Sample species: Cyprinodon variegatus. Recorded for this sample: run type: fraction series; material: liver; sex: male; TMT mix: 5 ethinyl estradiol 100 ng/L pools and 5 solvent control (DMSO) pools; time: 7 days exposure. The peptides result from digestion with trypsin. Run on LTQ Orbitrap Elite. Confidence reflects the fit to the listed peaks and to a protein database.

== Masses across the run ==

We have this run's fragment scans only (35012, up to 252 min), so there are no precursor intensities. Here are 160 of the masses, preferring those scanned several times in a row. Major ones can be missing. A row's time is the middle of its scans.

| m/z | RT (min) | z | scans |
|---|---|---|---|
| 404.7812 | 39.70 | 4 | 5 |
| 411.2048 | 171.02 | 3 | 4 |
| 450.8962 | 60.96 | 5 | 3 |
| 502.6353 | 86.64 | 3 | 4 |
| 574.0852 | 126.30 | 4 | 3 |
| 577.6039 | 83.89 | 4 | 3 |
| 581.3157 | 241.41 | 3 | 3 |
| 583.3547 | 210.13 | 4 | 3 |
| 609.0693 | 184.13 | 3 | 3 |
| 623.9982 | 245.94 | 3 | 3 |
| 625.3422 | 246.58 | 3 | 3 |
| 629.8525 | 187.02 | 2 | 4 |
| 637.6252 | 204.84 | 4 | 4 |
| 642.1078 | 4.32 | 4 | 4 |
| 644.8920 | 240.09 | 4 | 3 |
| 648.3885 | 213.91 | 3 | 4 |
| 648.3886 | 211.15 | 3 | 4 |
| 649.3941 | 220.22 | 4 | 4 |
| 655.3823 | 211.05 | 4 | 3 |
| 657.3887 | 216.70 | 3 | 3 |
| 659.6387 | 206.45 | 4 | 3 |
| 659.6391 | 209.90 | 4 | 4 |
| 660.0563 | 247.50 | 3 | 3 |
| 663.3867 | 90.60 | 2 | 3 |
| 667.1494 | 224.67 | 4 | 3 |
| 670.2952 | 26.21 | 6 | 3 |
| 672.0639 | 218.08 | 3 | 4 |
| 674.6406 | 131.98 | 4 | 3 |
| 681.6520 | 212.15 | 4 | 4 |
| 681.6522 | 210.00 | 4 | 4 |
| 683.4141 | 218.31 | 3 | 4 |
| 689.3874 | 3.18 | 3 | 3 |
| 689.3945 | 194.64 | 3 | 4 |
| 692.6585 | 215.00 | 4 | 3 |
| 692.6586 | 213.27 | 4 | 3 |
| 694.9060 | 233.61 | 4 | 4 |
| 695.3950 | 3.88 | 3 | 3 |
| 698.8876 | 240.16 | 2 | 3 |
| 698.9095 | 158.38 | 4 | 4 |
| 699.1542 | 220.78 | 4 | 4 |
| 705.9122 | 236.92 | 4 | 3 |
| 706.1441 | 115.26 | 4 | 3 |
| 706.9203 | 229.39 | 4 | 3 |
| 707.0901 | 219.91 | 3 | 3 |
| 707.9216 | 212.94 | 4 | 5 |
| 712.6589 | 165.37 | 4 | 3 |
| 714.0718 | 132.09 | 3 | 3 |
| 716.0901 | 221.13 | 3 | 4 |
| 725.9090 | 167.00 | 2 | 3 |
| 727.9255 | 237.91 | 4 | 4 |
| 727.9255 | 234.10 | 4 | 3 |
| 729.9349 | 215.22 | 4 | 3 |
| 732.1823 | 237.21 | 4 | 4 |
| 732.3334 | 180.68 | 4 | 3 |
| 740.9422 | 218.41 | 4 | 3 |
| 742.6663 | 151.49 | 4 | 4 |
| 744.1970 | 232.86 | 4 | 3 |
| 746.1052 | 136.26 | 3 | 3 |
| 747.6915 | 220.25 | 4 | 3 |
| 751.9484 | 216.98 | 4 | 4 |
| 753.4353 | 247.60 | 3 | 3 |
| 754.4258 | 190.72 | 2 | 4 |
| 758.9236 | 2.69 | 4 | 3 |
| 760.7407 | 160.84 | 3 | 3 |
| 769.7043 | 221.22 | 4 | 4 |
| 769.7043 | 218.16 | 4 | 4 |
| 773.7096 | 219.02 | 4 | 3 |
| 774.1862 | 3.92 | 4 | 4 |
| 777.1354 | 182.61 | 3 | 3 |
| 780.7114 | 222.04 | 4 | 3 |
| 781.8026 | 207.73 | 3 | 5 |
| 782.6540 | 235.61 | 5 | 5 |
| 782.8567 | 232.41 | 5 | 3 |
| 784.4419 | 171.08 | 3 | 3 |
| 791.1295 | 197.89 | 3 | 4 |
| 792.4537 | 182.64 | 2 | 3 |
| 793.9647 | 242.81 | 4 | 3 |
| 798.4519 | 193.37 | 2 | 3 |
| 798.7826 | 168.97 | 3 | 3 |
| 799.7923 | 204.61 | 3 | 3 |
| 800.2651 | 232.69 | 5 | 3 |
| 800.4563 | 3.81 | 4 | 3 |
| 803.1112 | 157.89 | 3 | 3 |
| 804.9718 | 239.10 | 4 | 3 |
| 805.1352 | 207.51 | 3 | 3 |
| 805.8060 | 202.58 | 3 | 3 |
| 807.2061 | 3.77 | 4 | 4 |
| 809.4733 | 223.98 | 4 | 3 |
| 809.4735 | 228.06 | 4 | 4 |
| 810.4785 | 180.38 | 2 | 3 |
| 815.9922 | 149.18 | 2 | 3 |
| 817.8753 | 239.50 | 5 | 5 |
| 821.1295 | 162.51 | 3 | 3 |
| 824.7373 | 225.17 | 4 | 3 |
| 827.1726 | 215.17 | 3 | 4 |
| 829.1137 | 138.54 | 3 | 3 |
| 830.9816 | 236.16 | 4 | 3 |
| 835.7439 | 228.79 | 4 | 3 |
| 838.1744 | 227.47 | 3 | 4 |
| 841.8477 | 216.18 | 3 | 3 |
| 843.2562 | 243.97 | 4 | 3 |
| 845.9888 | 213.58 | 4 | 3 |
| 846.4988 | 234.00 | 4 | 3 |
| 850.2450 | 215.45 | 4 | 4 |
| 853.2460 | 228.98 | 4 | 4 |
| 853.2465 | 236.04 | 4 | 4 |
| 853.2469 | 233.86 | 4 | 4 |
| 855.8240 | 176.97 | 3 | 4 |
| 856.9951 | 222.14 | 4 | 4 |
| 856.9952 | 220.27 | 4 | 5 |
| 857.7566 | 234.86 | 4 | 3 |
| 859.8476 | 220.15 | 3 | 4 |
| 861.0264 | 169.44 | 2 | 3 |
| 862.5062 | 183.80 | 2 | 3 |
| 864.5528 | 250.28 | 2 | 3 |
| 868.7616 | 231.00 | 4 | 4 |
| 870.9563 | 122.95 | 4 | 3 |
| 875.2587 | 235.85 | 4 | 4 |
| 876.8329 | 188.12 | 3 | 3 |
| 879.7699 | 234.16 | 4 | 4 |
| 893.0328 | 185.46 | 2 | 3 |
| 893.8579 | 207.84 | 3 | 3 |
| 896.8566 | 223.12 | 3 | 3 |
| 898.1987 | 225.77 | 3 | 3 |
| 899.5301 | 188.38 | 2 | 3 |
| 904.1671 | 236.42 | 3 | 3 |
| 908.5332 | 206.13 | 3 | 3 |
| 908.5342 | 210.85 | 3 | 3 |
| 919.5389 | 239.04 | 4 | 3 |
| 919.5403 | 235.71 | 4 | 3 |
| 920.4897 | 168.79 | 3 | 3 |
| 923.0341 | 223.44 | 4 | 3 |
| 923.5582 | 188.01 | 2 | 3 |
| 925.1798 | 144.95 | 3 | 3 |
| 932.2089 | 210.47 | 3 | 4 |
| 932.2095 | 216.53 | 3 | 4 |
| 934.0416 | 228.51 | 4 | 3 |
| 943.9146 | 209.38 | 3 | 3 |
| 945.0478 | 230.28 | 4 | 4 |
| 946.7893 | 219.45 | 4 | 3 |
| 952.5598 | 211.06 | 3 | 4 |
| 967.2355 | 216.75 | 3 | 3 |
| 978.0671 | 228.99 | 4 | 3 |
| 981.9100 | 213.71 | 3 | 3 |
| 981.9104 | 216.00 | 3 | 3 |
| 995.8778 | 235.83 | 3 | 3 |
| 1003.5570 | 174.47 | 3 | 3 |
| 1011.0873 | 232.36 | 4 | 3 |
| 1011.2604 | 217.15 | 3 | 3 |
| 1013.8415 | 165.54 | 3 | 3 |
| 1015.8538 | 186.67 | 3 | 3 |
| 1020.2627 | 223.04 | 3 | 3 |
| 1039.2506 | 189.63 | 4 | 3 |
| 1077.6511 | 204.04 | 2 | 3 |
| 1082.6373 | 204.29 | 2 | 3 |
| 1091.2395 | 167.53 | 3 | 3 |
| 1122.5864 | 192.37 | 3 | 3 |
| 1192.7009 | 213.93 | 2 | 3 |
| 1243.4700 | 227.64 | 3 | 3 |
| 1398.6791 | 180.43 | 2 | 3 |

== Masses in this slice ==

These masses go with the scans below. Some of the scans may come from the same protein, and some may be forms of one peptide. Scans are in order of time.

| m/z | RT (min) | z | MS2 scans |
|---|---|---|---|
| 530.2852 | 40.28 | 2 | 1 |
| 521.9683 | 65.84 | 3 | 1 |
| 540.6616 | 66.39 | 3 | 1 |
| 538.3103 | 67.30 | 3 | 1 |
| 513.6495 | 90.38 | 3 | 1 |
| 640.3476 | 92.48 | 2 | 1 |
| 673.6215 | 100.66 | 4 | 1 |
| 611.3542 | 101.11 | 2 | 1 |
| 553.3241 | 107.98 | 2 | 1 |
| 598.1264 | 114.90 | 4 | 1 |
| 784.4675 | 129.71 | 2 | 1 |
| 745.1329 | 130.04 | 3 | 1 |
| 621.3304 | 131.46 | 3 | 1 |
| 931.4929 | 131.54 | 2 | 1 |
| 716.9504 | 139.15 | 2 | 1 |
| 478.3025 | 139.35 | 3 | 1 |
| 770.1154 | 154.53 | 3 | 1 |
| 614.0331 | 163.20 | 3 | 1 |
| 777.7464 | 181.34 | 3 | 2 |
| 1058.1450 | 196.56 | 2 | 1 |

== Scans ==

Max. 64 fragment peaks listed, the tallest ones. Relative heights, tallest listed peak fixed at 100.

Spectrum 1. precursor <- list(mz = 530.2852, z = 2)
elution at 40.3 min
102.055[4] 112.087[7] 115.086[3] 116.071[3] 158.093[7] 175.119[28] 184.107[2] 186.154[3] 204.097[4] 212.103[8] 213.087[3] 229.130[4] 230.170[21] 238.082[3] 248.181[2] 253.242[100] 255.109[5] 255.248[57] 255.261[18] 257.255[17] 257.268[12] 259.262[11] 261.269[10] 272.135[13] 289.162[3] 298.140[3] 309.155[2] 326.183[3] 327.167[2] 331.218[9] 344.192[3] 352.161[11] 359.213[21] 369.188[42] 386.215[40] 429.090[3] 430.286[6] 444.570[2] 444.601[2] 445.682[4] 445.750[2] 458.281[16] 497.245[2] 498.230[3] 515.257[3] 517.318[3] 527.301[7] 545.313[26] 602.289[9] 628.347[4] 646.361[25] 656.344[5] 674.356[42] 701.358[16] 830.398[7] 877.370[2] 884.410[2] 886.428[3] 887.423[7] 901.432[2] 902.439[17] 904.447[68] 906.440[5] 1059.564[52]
Match: [TMT6plex]-EVSEPNR, high
Assigned peaks:
  102.055 imm. E
  112.087 imm. R-NH3
  158.093 y1-NH3+
  175.119 y1+
  230.170 intact tag
  272.135 y2-NH3+
  289.162 y2+
  331.218 a1+
  359.213 b1+
  369.188 y3-NH3+
  386.215 y3+
  430.286 a2+
  458.281 b2+
  497.245 y4-H2O+
  498.230 y4-NH3+
  515.257 y4+
  517.318 a3+
  527.301 b3-H2O+
  545.313 b3+
  602.289 y5+
  646.361 a4+
  656.344 b4-H2O+
  674.356 b4+
  701.358 y6+
  1059.564 parent+

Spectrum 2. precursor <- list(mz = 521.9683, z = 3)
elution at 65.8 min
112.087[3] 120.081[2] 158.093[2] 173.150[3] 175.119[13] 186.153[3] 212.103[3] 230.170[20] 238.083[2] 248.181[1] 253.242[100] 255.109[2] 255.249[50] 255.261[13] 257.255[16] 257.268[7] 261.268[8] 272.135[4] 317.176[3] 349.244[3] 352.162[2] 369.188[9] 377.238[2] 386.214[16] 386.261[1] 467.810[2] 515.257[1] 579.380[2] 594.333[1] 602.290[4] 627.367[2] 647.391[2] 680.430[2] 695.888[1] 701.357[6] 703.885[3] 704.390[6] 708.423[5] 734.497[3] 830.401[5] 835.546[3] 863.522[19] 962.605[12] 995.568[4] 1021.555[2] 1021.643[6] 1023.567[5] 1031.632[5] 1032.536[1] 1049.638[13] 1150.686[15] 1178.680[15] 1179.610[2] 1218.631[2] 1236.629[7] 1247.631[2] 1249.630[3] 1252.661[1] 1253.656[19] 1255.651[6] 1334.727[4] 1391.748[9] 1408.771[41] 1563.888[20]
Relative to scan 1, this peptide measures about 504.33 Da heavier. Recurring here: scan 1's y1+, y3+, y4+, y5+ and y6+. Moved by the same mass: that scan's b2+ to 962.605 (b4+ here), b3+ to 1049.638 (b5+ here), b4+ to 1178.680 (b6+ here).
Match: [TMT6plex]-FK[TMT6plex]EVSEPNR, high
Assigned peaks:
  112.087 imm. R-NH3
  120.081 imm. F
  158.093 y1-NH3+
  175.119 y1+
  230.170 intact tag
  272.135 y2-NH3+
  349.244 a1+
  369.188 y3-NH3+
  377.238 b1+
  386.214 y3+
  515.257 y4+
  594.333 y8++
  602.290 y5+
  701.357 y6+
  734.497 b2+
  830.401 y7+
  835.546 a3+
  962.605 b4+
  1021.643 a5+
  1031.632 b5-H2O+
  1049.638 b5+
  1150.686 a6+
  1178.680 b6+
  1563.888 parent+

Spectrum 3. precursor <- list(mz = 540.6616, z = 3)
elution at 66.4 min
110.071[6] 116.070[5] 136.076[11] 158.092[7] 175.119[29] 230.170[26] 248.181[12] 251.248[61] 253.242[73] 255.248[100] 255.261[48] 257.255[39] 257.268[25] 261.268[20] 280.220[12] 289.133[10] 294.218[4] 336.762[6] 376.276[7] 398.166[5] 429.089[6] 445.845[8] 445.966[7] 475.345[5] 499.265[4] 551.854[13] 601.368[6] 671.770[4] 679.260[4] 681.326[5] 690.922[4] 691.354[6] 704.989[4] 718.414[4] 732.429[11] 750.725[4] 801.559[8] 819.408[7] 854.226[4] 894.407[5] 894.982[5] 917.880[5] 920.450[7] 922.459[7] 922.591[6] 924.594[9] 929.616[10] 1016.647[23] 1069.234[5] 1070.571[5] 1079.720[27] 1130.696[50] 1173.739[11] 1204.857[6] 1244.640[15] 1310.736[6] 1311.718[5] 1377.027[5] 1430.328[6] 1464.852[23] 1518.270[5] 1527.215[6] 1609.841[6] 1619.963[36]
Match: [TMT6plex]-K[TMT6plex]ITQSNAIMR, high
Assigned peaks:
  158.092 y1-NH3+
  175.119 y1+
  230.170 intact tag
  289.133 y2-NH3+
  294.218 b1++
  601.368 b7++
  691.354 y6+
  801.559 b3+
  819.408 y7+
  920.450 y8+
  929.616 b4+
  1016.647 b5+
  1130.696 b6+
  1619.963 parent+

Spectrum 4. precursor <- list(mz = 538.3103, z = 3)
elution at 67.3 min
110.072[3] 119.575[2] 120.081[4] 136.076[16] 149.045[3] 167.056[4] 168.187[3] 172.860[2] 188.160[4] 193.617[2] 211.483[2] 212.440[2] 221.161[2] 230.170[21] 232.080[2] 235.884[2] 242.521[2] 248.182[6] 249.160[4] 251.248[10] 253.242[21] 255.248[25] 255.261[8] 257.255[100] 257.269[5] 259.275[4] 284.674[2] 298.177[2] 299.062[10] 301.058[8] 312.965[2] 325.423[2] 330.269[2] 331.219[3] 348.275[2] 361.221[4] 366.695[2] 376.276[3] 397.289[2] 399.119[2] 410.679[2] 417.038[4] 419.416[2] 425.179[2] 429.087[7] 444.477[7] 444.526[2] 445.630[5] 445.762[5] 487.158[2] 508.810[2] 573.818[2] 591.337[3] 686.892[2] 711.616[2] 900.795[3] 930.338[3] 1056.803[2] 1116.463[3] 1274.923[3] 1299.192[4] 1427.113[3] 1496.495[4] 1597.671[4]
Match: no peptide assigned

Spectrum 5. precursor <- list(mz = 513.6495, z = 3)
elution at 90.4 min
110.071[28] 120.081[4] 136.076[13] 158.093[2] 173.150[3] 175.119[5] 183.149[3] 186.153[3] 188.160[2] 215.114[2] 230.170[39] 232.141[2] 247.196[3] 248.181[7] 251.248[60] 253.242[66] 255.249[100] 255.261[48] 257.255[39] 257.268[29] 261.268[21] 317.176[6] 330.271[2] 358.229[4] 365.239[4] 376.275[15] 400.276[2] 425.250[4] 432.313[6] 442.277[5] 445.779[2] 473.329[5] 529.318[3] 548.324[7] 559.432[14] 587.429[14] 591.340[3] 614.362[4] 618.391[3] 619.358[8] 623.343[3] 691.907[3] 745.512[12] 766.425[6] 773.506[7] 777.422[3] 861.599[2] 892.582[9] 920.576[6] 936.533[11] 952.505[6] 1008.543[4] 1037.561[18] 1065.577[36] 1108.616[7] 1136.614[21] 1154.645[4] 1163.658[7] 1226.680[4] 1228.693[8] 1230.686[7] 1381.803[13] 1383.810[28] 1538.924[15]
Match: [TMT6plex]-K[TMT6plex]WFAGDK[TMT6plex], fairly high
Assigned peaks:
  120.081 imm. F
  230.170 intact tag
  376.275 y1+
  548.324 y3+
  559.432 a1+
  587.429 b1+
  619.358 y4+
  745.512 a2+
  766.425 y5+
  773.506 b2+
  892.582 a3+
  920.576 b3+
  952.505 y6+
  1163.658 b6+
  1538.924 parent+

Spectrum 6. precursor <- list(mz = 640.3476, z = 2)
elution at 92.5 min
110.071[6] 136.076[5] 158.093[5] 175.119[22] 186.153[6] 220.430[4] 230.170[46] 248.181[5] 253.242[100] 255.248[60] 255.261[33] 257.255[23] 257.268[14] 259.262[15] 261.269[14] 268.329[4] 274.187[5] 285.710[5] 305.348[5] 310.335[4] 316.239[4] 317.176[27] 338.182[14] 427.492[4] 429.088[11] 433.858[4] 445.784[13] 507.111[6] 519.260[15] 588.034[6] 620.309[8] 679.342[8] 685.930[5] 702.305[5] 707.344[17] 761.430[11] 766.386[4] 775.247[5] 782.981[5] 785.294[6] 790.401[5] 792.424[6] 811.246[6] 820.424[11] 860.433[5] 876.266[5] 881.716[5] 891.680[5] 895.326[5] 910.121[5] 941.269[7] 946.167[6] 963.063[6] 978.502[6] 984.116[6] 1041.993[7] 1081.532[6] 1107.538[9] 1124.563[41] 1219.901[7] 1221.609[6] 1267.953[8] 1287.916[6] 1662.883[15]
Match: [TMT6plex]-SSDTSLWVR, fairly high
Assigned peaks:
  158.093 y1-NH3+
  175.119 y1+
  230.170 intact tag
  274.187 y2+
  519.260 b3+
  620.309 b4+
  679.342 a5+
  707.344 b5+
  761.430 y6+
  792.424 a6+
  820.424 b6+

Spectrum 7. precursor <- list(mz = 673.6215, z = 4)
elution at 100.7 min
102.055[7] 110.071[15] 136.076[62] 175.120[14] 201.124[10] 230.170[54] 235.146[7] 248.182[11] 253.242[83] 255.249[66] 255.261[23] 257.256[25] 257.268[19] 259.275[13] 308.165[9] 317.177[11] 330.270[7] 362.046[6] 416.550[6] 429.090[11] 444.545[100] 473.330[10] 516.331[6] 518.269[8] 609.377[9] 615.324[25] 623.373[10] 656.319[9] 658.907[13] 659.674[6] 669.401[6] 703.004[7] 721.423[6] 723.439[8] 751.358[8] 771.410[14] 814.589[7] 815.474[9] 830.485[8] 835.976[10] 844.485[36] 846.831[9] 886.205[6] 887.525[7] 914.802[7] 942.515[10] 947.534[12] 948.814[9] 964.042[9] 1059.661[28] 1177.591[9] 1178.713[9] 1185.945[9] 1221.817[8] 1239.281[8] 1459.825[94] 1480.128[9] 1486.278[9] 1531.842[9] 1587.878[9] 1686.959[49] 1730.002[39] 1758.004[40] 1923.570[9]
Match: NK[TMT6plex]ETK[TMT6plex]WVDLGGAYVGPTQNR, high
Assigned peaks:
  102.055 imm. E
  136.076 imm. Y
  175.120 y1+
  230.170 intact tag
  308.165 y5++
  518.269 y4+
  615.324 y5+
  623.373 b6++
  721.423 b8-H2O++
  771.410 y7+
  815.474 b10++
  1059.661 b5+
  1459.825 b8+
  1686.959 b11+
  1730.002 a12+
  1758.004 b12+

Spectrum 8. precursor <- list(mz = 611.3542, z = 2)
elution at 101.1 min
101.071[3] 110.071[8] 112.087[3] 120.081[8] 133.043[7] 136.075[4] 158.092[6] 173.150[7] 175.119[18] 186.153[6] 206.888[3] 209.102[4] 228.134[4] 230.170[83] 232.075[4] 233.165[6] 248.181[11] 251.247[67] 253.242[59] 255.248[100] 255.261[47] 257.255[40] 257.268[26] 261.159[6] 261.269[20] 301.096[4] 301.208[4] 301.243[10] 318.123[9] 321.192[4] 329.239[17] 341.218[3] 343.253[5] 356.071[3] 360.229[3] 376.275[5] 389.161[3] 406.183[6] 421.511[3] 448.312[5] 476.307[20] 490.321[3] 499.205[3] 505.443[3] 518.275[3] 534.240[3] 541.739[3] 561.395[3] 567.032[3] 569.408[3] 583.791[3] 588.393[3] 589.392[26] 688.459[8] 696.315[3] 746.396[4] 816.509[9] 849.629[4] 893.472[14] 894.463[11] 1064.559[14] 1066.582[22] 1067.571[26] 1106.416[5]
Match: [TMT6plex]-VFIVQAC[Carbamidomethyl]R, high
Assigned peaks:
  101.071 imm. Q
  112.087 imm. R-NH3
  120.081 imm. F
  133.043 imm. C(cam)
  158.092 y1-NH3+
  175.119 y1+
  230.170 intact tag
  301.243 a1+
  318.123 y2-NH3+
  329.239 b1+
  341.218 int(IVQ)
  360.229 int(FIV)
  389.161 y3-NH3+
  406.183 y3+
  448.312 a2+
  476.307 b2+
  534.240 y4+
  561.395 a3+
  589.392 b3+
  688.459 b4+
  746.396 y6+
  816.509 b5+
  893.472 y7+

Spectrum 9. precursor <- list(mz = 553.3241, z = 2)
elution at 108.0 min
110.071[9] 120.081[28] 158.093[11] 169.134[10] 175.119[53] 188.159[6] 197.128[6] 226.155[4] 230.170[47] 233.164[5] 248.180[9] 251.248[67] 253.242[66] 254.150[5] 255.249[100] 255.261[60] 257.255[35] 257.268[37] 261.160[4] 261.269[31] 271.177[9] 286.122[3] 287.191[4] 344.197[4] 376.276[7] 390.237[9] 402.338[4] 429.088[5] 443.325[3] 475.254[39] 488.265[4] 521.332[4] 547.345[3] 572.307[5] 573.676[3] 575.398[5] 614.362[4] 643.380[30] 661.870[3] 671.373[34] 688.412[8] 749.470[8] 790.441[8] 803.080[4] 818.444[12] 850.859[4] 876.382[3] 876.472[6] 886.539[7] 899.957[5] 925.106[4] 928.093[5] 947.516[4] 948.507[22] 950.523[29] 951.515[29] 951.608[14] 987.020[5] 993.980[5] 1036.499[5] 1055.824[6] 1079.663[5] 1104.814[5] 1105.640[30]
Match: [TMT6plex]-GMGPVFLR, fairly high
Assigned peaks:
  120.081 imm. F
  158.093 y1-NH3+
  175.119 y1+
  230.170 intact tag
  254.150 int(GPV)
  271.177 y2-NH3+
  286.122 int(MGP)
  287.191 b1+
  344.197 int(PVF)
  390.237 a2+
  475.254 b3+
  572.307 b4+
  614.362 y5-NH3+
  643.380 a5+
  671.373 b5+
  688.412 y6+
  818.444 b6+
  1105.640 parent+

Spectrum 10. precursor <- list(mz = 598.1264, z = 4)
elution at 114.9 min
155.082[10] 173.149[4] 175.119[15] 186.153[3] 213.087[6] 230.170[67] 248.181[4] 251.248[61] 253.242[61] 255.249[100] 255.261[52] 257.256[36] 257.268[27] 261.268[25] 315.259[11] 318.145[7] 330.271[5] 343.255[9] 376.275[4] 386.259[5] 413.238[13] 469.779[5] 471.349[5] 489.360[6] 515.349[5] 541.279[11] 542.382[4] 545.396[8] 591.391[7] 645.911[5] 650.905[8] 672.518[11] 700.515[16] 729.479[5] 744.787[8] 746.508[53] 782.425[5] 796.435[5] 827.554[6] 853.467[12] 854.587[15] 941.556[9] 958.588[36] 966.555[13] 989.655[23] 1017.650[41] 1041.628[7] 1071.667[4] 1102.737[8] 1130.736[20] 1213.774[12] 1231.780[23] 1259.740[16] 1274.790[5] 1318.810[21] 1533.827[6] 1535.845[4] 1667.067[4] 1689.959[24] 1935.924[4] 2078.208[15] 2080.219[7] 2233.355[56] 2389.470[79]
Match: [TMT6plex]-IK[TMT6plex]PGYLTSLPDTLK[TMT6plex]R, high
Assigned peaks:
  175.119 y1+
  230.170 intact tag
  315.259 a1+
  318.145 int(PGY)
  343.255 b1+
  515.349 y2-NH3+
  650.905 b8-H2O++
  672.518 a2+
  700.515 b2+
  729.479 y4-NH3+
  746.508 y4+
  854.587 b4+
  941.556 y6-NH3+
  958.588 y6+
  989.655 a5+
  1017.650 b5+
  1071.667 y7+
  1102.737 a6+
  1130.736 b6+
  1213.774 b7-H2O+
  1231.780 b7+
  1259.740 y9+
  1318.810 b8+
  1689.959 y13+
  2389.470 parent+

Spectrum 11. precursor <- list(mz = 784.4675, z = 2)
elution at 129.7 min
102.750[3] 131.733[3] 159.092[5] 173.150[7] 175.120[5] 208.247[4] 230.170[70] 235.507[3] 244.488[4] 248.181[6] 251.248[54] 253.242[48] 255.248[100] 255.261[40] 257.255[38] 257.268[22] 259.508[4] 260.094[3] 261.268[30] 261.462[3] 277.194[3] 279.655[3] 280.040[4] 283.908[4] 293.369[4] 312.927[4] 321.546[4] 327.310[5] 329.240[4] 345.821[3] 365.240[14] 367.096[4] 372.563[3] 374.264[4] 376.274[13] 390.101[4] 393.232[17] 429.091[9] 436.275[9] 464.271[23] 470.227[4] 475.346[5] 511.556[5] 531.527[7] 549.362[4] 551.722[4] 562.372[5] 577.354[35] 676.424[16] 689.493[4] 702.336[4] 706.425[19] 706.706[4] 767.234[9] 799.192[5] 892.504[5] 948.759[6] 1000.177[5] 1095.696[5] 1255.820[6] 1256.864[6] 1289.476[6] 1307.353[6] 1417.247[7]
Match: [TMT6plex]-YALVWGSSVK[TMT6plex], high
Assigned peaks:
  159.092 imm. W
  230.170 intact tag
  365.240 a1+
  376.274 y1+
  393.232 b1+
  436.275 a2+
  464.271 b2+
  475.346 y2+
  549.362 a3+
  562.372 y3+
  577.354 b3+
  676.424 b4+
  706.425 y5+
  892.504 y6+

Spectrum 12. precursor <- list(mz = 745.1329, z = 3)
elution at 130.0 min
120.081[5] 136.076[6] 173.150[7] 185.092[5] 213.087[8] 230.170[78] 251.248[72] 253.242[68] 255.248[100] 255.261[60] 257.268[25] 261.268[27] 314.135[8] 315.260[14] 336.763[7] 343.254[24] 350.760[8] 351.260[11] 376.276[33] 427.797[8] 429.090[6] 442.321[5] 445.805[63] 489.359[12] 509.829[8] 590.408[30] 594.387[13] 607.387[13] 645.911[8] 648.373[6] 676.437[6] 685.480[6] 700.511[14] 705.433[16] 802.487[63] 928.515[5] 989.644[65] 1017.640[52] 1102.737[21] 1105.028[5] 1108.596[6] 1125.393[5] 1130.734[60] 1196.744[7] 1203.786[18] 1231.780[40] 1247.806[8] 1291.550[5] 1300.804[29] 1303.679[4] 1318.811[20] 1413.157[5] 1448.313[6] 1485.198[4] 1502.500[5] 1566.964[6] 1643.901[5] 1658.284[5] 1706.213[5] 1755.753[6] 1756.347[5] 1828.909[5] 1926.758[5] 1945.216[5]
Against scan 10, the neutral mass is about 156.10 Da lighter. The peaks in common include that scan's b1+, b2+, b5+, b6+, b7+ and b8+. Moved by the same mass: scan 10's y4+ to 590.408 (y3+ here), y6+ to 802.487 (y5+ here).
Match: [TMT6plex]-IK[TMT6plex]PGYLTSLPDTLK[TMT6plex], high
Assigned peaks:
  136.076 imm. Y
  230.170 intact tag
  314.135 int(PDT)
  315.260 a1+
  343.254 b1+
  350.760 b2++
  376.276 y1+
  427.797 b4++
  489.359 y2+
  590.408 y3+
  607.387 b7-H2O++
  700.511 b2+
  705.433 y4+
  802.487 y5+
  1017.640 b5+
  1102.737 a6+
  1130.734 b6+
  1203.786 a7+
  1231.780 b7+
  1300.804 b8-H2O+
  1318.811 b8+

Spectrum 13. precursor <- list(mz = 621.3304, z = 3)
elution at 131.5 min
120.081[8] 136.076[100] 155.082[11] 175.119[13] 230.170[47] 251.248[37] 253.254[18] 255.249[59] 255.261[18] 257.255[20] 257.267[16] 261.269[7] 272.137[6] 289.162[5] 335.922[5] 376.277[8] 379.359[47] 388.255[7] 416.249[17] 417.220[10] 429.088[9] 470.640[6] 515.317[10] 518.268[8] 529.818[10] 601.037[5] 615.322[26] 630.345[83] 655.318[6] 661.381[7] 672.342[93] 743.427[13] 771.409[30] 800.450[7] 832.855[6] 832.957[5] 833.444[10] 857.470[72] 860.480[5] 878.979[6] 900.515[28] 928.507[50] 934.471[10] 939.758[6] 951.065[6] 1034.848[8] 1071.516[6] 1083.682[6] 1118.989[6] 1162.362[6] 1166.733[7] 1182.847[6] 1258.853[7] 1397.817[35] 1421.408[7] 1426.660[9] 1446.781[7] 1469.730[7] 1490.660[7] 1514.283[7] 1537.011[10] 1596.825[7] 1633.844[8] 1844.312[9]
Against scan 7, the neutral mass is about 829.49 Da lighter. Shared peaks include that scan's y1+, y4+, y5+ and y7+. Moved by the same mass: scan 7's b8+ to 630.345 (b3+ here), b11+ to 857.470 (b6+ here), b12+ to 928.507 (b7+ here).
Match: [TMT6plex]-WVDLGGAYVGPTQNR, high
Assigned peaks:
  136.076 imm. Y
  155.082 int(GP)
  175.119 y1+
  230.170 intact tag
  272.137 y2-NH3+
  289.162 y2+
  388.255 a1+
  416.249 b1+
  417.220 y3+
  515.317 b2+
  518.268 y4+
  615.322 y5+
  630.345 b3+
  655.318 y6-NH3+
  672.342 y6+
  743.427 b4+
  771.409 y7+
  800.450 b5+
  857.470 b6+
  900.515 a7+
  928.507 b7+
  934.471 y8+

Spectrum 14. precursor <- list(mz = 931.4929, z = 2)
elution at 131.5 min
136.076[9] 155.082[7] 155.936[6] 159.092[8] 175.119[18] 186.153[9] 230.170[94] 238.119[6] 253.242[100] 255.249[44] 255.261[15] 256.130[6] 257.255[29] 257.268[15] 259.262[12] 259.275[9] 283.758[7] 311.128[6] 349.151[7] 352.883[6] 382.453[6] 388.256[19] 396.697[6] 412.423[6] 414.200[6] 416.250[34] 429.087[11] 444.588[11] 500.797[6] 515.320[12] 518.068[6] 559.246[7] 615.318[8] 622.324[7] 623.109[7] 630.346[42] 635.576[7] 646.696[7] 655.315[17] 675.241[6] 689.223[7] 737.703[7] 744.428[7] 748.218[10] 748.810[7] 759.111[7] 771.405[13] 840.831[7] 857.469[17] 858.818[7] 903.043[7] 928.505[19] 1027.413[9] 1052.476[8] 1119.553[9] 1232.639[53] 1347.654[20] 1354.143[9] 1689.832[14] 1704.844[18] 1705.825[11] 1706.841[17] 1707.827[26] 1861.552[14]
Same neutral mass as scan 13, at another charge and at about the same time. The peaks in common include that scan's b1+, b2+, b3+, b6+, b7+, y1+, y5+ and y7+.
Match: [TMT6plex]-WVDLGGAYVGPTQNR, high
Assigned peaks:
  136.076 imm. Y
  159.092 imm. W
  175.119 y1+
  230.170 intact tag
  238.119 int(GPT-H2O)
  256.130 int(GPT)
  349.151 int(GGAY)
  388.256 a1+
  416.250 b1+
  515.320 b2+
  615.318 y5+
  630.346 b3+
  655.315 y6-NH3+
  771.405 y7+
  857.469 b6+
  928.505 b7+
  1119.553 y11+
  1232.639 y12+
  1347.654 y13+

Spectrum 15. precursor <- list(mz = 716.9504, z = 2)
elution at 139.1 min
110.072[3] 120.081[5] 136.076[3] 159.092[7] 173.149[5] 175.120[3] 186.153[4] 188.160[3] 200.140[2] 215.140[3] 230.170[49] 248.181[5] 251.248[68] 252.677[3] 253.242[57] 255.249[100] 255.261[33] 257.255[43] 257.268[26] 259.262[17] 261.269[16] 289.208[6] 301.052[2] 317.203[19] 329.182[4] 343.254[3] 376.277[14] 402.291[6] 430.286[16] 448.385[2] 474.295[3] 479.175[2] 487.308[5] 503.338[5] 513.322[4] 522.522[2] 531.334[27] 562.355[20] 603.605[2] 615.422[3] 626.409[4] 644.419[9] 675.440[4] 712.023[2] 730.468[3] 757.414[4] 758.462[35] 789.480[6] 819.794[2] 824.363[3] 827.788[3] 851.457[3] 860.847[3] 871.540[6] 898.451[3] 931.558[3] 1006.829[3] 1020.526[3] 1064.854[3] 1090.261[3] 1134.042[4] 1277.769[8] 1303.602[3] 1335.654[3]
Match: [TMT6plex]-SLTINIWK[TMT6plex], high
Assigned peaks:
  159.092 imm. W
  230.170 intact tag
  289.208 a1+
  317.203 b1+
  329.182 int(TIN)
  376.277 y1+
  402.291 a2+
  430.286 b2+
  503.338 a3+
  513.322 b3-H2O+
  531.334 b3+
  562.355 y2+
  626.409 b4-H2O+
  644.419 b4+
  675.440 y3+
  730.468 a5+
  758.462 b5+
  789.480 y4+
  871.540 b6+

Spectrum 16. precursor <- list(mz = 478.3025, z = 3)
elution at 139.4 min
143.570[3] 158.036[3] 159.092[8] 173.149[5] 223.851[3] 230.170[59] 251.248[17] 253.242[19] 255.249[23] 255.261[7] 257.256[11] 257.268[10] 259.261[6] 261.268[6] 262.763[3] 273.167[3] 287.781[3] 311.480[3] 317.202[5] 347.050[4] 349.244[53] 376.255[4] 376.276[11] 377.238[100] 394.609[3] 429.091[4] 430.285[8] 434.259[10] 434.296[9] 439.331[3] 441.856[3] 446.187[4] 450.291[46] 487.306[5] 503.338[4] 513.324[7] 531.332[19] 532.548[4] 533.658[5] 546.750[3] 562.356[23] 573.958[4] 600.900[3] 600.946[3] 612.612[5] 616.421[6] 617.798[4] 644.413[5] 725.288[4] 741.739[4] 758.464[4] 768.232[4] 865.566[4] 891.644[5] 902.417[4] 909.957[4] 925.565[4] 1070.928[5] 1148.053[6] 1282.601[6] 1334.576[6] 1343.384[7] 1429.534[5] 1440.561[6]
The same neutral mass as scan 15, at another charge and at about the same time. Recurring here: that scan's b1+, b2+, b3+, b4+, b5+, y1+ and y2+.
Match: [TMT6plex]-SLTINIWK[TMT6plex], high
Assigned peaks:
  159.092 imm. W
  230.170 intact tag
  273.167 y2-NH3++
  317.202 b1+
  376.276 y1+
  430.285 b2+
  503.338 a3+
  513.324 b3-H2O+
  531.332 b3+
  562.356 y2+
  616.421 a4+
  644.413 b4+
  758.464 b5+

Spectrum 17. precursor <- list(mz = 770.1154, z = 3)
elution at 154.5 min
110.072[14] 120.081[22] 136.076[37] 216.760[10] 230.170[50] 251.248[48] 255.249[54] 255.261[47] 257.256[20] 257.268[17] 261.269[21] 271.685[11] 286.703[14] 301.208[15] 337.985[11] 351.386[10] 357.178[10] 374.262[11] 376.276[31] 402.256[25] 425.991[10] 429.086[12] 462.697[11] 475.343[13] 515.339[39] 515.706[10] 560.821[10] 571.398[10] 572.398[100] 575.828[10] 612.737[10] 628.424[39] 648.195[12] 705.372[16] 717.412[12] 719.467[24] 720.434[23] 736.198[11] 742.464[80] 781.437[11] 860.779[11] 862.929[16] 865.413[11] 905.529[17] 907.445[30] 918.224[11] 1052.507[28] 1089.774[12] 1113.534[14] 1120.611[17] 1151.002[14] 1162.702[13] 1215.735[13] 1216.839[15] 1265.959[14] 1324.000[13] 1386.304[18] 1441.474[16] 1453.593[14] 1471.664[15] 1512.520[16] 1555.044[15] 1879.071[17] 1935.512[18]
Match: [TMT6plex]-ATILNYQSPTTGLFPVK[TMT6plex], high
Assigned peaks:
  120.081 imm. F
  136.076 imm. Y
  230.170 intact tag
  286.703 y3++
  301.208 b1+
  357.178 int(PTTG)
  374.262 a2+
  376.276 y1+
  402.256 b2+
  475.343 y2+
  515.339 b3+
  572.398 y3+
  628.424 b4+
  719.467 y4+
  742.464 b5+
  905.529 b6+
  1120.611 b8+

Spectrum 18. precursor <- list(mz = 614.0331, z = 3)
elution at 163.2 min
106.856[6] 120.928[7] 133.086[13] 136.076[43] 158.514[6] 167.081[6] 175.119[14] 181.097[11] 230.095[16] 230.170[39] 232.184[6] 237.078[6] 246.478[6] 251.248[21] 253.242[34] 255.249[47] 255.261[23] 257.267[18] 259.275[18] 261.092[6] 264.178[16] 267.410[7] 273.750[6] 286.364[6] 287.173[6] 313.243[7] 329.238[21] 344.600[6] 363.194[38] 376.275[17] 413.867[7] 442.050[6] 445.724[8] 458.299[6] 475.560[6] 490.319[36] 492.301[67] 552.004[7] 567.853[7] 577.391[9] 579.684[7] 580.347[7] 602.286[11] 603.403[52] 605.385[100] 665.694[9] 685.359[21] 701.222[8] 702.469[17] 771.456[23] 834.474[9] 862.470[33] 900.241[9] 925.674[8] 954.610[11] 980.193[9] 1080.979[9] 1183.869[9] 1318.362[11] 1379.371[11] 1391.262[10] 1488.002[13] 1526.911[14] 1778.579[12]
Match: [TMT6plex]-VYIPC[Carbamidomethyl]LYVLNK[TMT6plex], high
Assigned peaks:
  136.076 imm. Y
  230.170 intact tag
  329.238 b1+
  376.275 y1+
  490.319 y2+
  492.301 b2+
  577.391 a3+
  603.403 y3+
  605.385 b3+
  702.469 y4+
  834.474 a5+
  862.470 b5+

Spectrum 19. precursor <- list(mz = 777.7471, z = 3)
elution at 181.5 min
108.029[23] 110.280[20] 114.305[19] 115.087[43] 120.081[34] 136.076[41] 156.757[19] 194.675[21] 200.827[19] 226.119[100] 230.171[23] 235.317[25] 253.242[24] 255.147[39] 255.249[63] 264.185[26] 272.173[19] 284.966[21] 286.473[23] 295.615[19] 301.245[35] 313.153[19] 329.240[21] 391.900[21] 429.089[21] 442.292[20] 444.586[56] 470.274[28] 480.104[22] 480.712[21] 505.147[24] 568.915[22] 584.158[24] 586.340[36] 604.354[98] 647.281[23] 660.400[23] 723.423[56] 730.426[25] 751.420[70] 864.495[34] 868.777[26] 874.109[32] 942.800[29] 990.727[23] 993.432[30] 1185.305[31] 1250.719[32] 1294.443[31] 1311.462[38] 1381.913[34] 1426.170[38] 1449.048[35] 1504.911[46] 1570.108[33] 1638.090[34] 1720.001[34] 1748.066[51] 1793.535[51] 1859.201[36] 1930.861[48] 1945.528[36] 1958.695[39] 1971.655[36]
Match: [TMT6plex]-VSTSFIPQYYADLFPTPR, fairly high
Assigned peaks:
  120.081 imm. F
  136.076 imm. Y
  230.171 intact tag
  255.147 y2-NH3+
  272.173 y2+
  301.245 a1+
  329.240 b1+
  470.274 y4+
  586.340 b4-H2O+
  604.354 b4+
  723.423 a5+
  730.426 y6+
  751.420 b5+

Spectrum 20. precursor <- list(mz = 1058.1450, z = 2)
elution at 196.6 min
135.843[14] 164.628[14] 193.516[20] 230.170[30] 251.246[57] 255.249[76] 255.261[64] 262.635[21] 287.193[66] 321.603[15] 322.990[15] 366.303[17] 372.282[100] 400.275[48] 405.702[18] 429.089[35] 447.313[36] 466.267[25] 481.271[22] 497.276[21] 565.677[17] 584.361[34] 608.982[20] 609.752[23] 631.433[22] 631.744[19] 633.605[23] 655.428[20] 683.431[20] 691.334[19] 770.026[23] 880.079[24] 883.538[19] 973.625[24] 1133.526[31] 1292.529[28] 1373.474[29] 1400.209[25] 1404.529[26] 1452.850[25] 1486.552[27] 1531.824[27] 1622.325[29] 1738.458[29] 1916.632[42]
Match: [TMT6plex]-GIPSVLSPDLLYALAK[TMT6plex], medium
Assigned peaks:
  230.170 intact tag
  287.193 b1+
  372.282 a2+
  400.275 b2+
  447.313 y2+
  584.361 b4+
  631.433 y4+
  683.431 b5+
  883.538 b7+

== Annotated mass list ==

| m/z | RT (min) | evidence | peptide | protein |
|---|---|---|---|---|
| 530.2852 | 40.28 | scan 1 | [TMT6plex]-EVSEPNR | Flavin-containing monooxygenase (A0A3Q2D7L2) |
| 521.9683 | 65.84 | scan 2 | [TMT6plex]-FK[TMT6plex]EVSEPNR | Flavin-containing monooxygenase (A0A3Q2D7L2) |
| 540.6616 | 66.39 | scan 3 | [TMT6plex]-K[TMT6plex]ITQSNAIMR | glutathione transferase (A0A3Q2D4A8) |
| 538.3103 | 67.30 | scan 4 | unassigned | - |
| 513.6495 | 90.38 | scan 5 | [TMT6plex]-K[TMT6plex]WFAGDK[TMT6plex] | glutathione transferase (A0A3Q2D4A8) |
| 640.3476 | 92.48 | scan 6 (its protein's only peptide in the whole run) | [TMT6plex]-SSDTSLWVR | Solute carrier family 35 member A1 (A0A3Q2DNV4) (rests on one peptide) |
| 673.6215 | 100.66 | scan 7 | NK[TMT6plex]ETK[TMT6plex]WVDLGGAYVGPTQNR | monoamine oxidase (A0A3Q2CV34) |
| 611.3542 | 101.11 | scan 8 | [TMT6plex]-VFIVQAC[Carbamidomethyl]R | Caspase-6 (A0A3Q2DMY8) |
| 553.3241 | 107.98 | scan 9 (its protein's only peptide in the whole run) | [TMT6plex]-GMGPVFLR | Solute carrier family 25 member 34 (A0A3Q2DYD2) (rests on one peptide) |
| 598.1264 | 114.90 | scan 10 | [TMT6plex]-IK[TMT6plex]PGYLTSLPDTLK[TMT6plex]R | glutathione transferase (A0A3Q2D4A8) |
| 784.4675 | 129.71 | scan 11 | [TMT6plex]-YALVWGSSVK[TMT6plex] | Developmentally-regulated GTP-binding protein 1 (A0A3Q2CJ66) |
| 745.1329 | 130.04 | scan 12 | [TMT6plex]-IK[TMT6plex]PGYLTSLPDTLK[TMT6plex] | glutathione transferase (A0A3Q2D4A8) |
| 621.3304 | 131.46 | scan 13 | [TMT6plex]-WVDLGGAYVGPTQNR | monoamine oxidase (A0A3Q2CV34) |
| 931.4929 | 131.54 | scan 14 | [TMT6plex]-WVDLGGAYVGPTQNR | monoamine oxidase (A0A3Q2CV34) |
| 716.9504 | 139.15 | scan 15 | [TMT6plex]-SLTINIWK[TMT6plex] | Flavin-containing monooxygenase (A0A3Q2D7L2) |
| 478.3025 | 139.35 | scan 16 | [TMT6plex]-SLTINIWK[TMT6plex] | Flavin-containing monooxygenase (A0A3Q2D7L2) |
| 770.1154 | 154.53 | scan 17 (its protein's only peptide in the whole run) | [TMT6plex]-ATILNYQSPTTGLFPVK[TMT6plex] | Phosphorylase b kinase regulatory subunit (A0A3Q2C757) (rests on one peptide) |
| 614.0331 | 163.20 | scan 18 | [TMT6plex]-VYIPC[Carbamidomethyl]LYVLNK[TMT6plex] | Developmentally-regulated GTP-binding protein 1 (A0A3Q2CJ66) |
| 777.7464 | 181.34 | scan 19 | [TMT6plex]-VSTSFIPQYYADLFPTPR | Methylcrotonoyl-CoA carboxylase subunit alpha, mitochondrial (A0A3Q2GJS0) |
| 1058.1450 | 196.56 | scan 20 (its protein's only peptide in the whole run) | [TMT6plex]-GIPSVLSPDLLYALAK[TMT6plex] (uncertain) | Fucose mutarotase (A0A3Q2DPH6), if the peptide is right (rests on one peptide) |

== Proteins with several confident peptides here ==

- Scans 1, 2, 15 and 16: 3 peptides of Flavin-containing monooxygenase (A0A3Q2D7L2). These scans cover residues 59-67 and 73-80 of its 324 residues.
- Scans 3, 5, 10 and 12: 4 peptides of glutathione transferase (A0A3Q2D4A8). These scans cover residues 69-78, 122-136 and 145-151 of its 219 residues.
- Scans 7, 13 and 14: 2 peptides of monoamine oxidase (A0A3Q2CV34). These scans cover residues 49-68 of its 111 residues.
- Scans 11 and 18: 2 peptides of Developmentally-regulated GTP-binding protein 1 (A0A3Q2CJ66). These scans cover residues 238-248 and 334-343 of its 366 residues.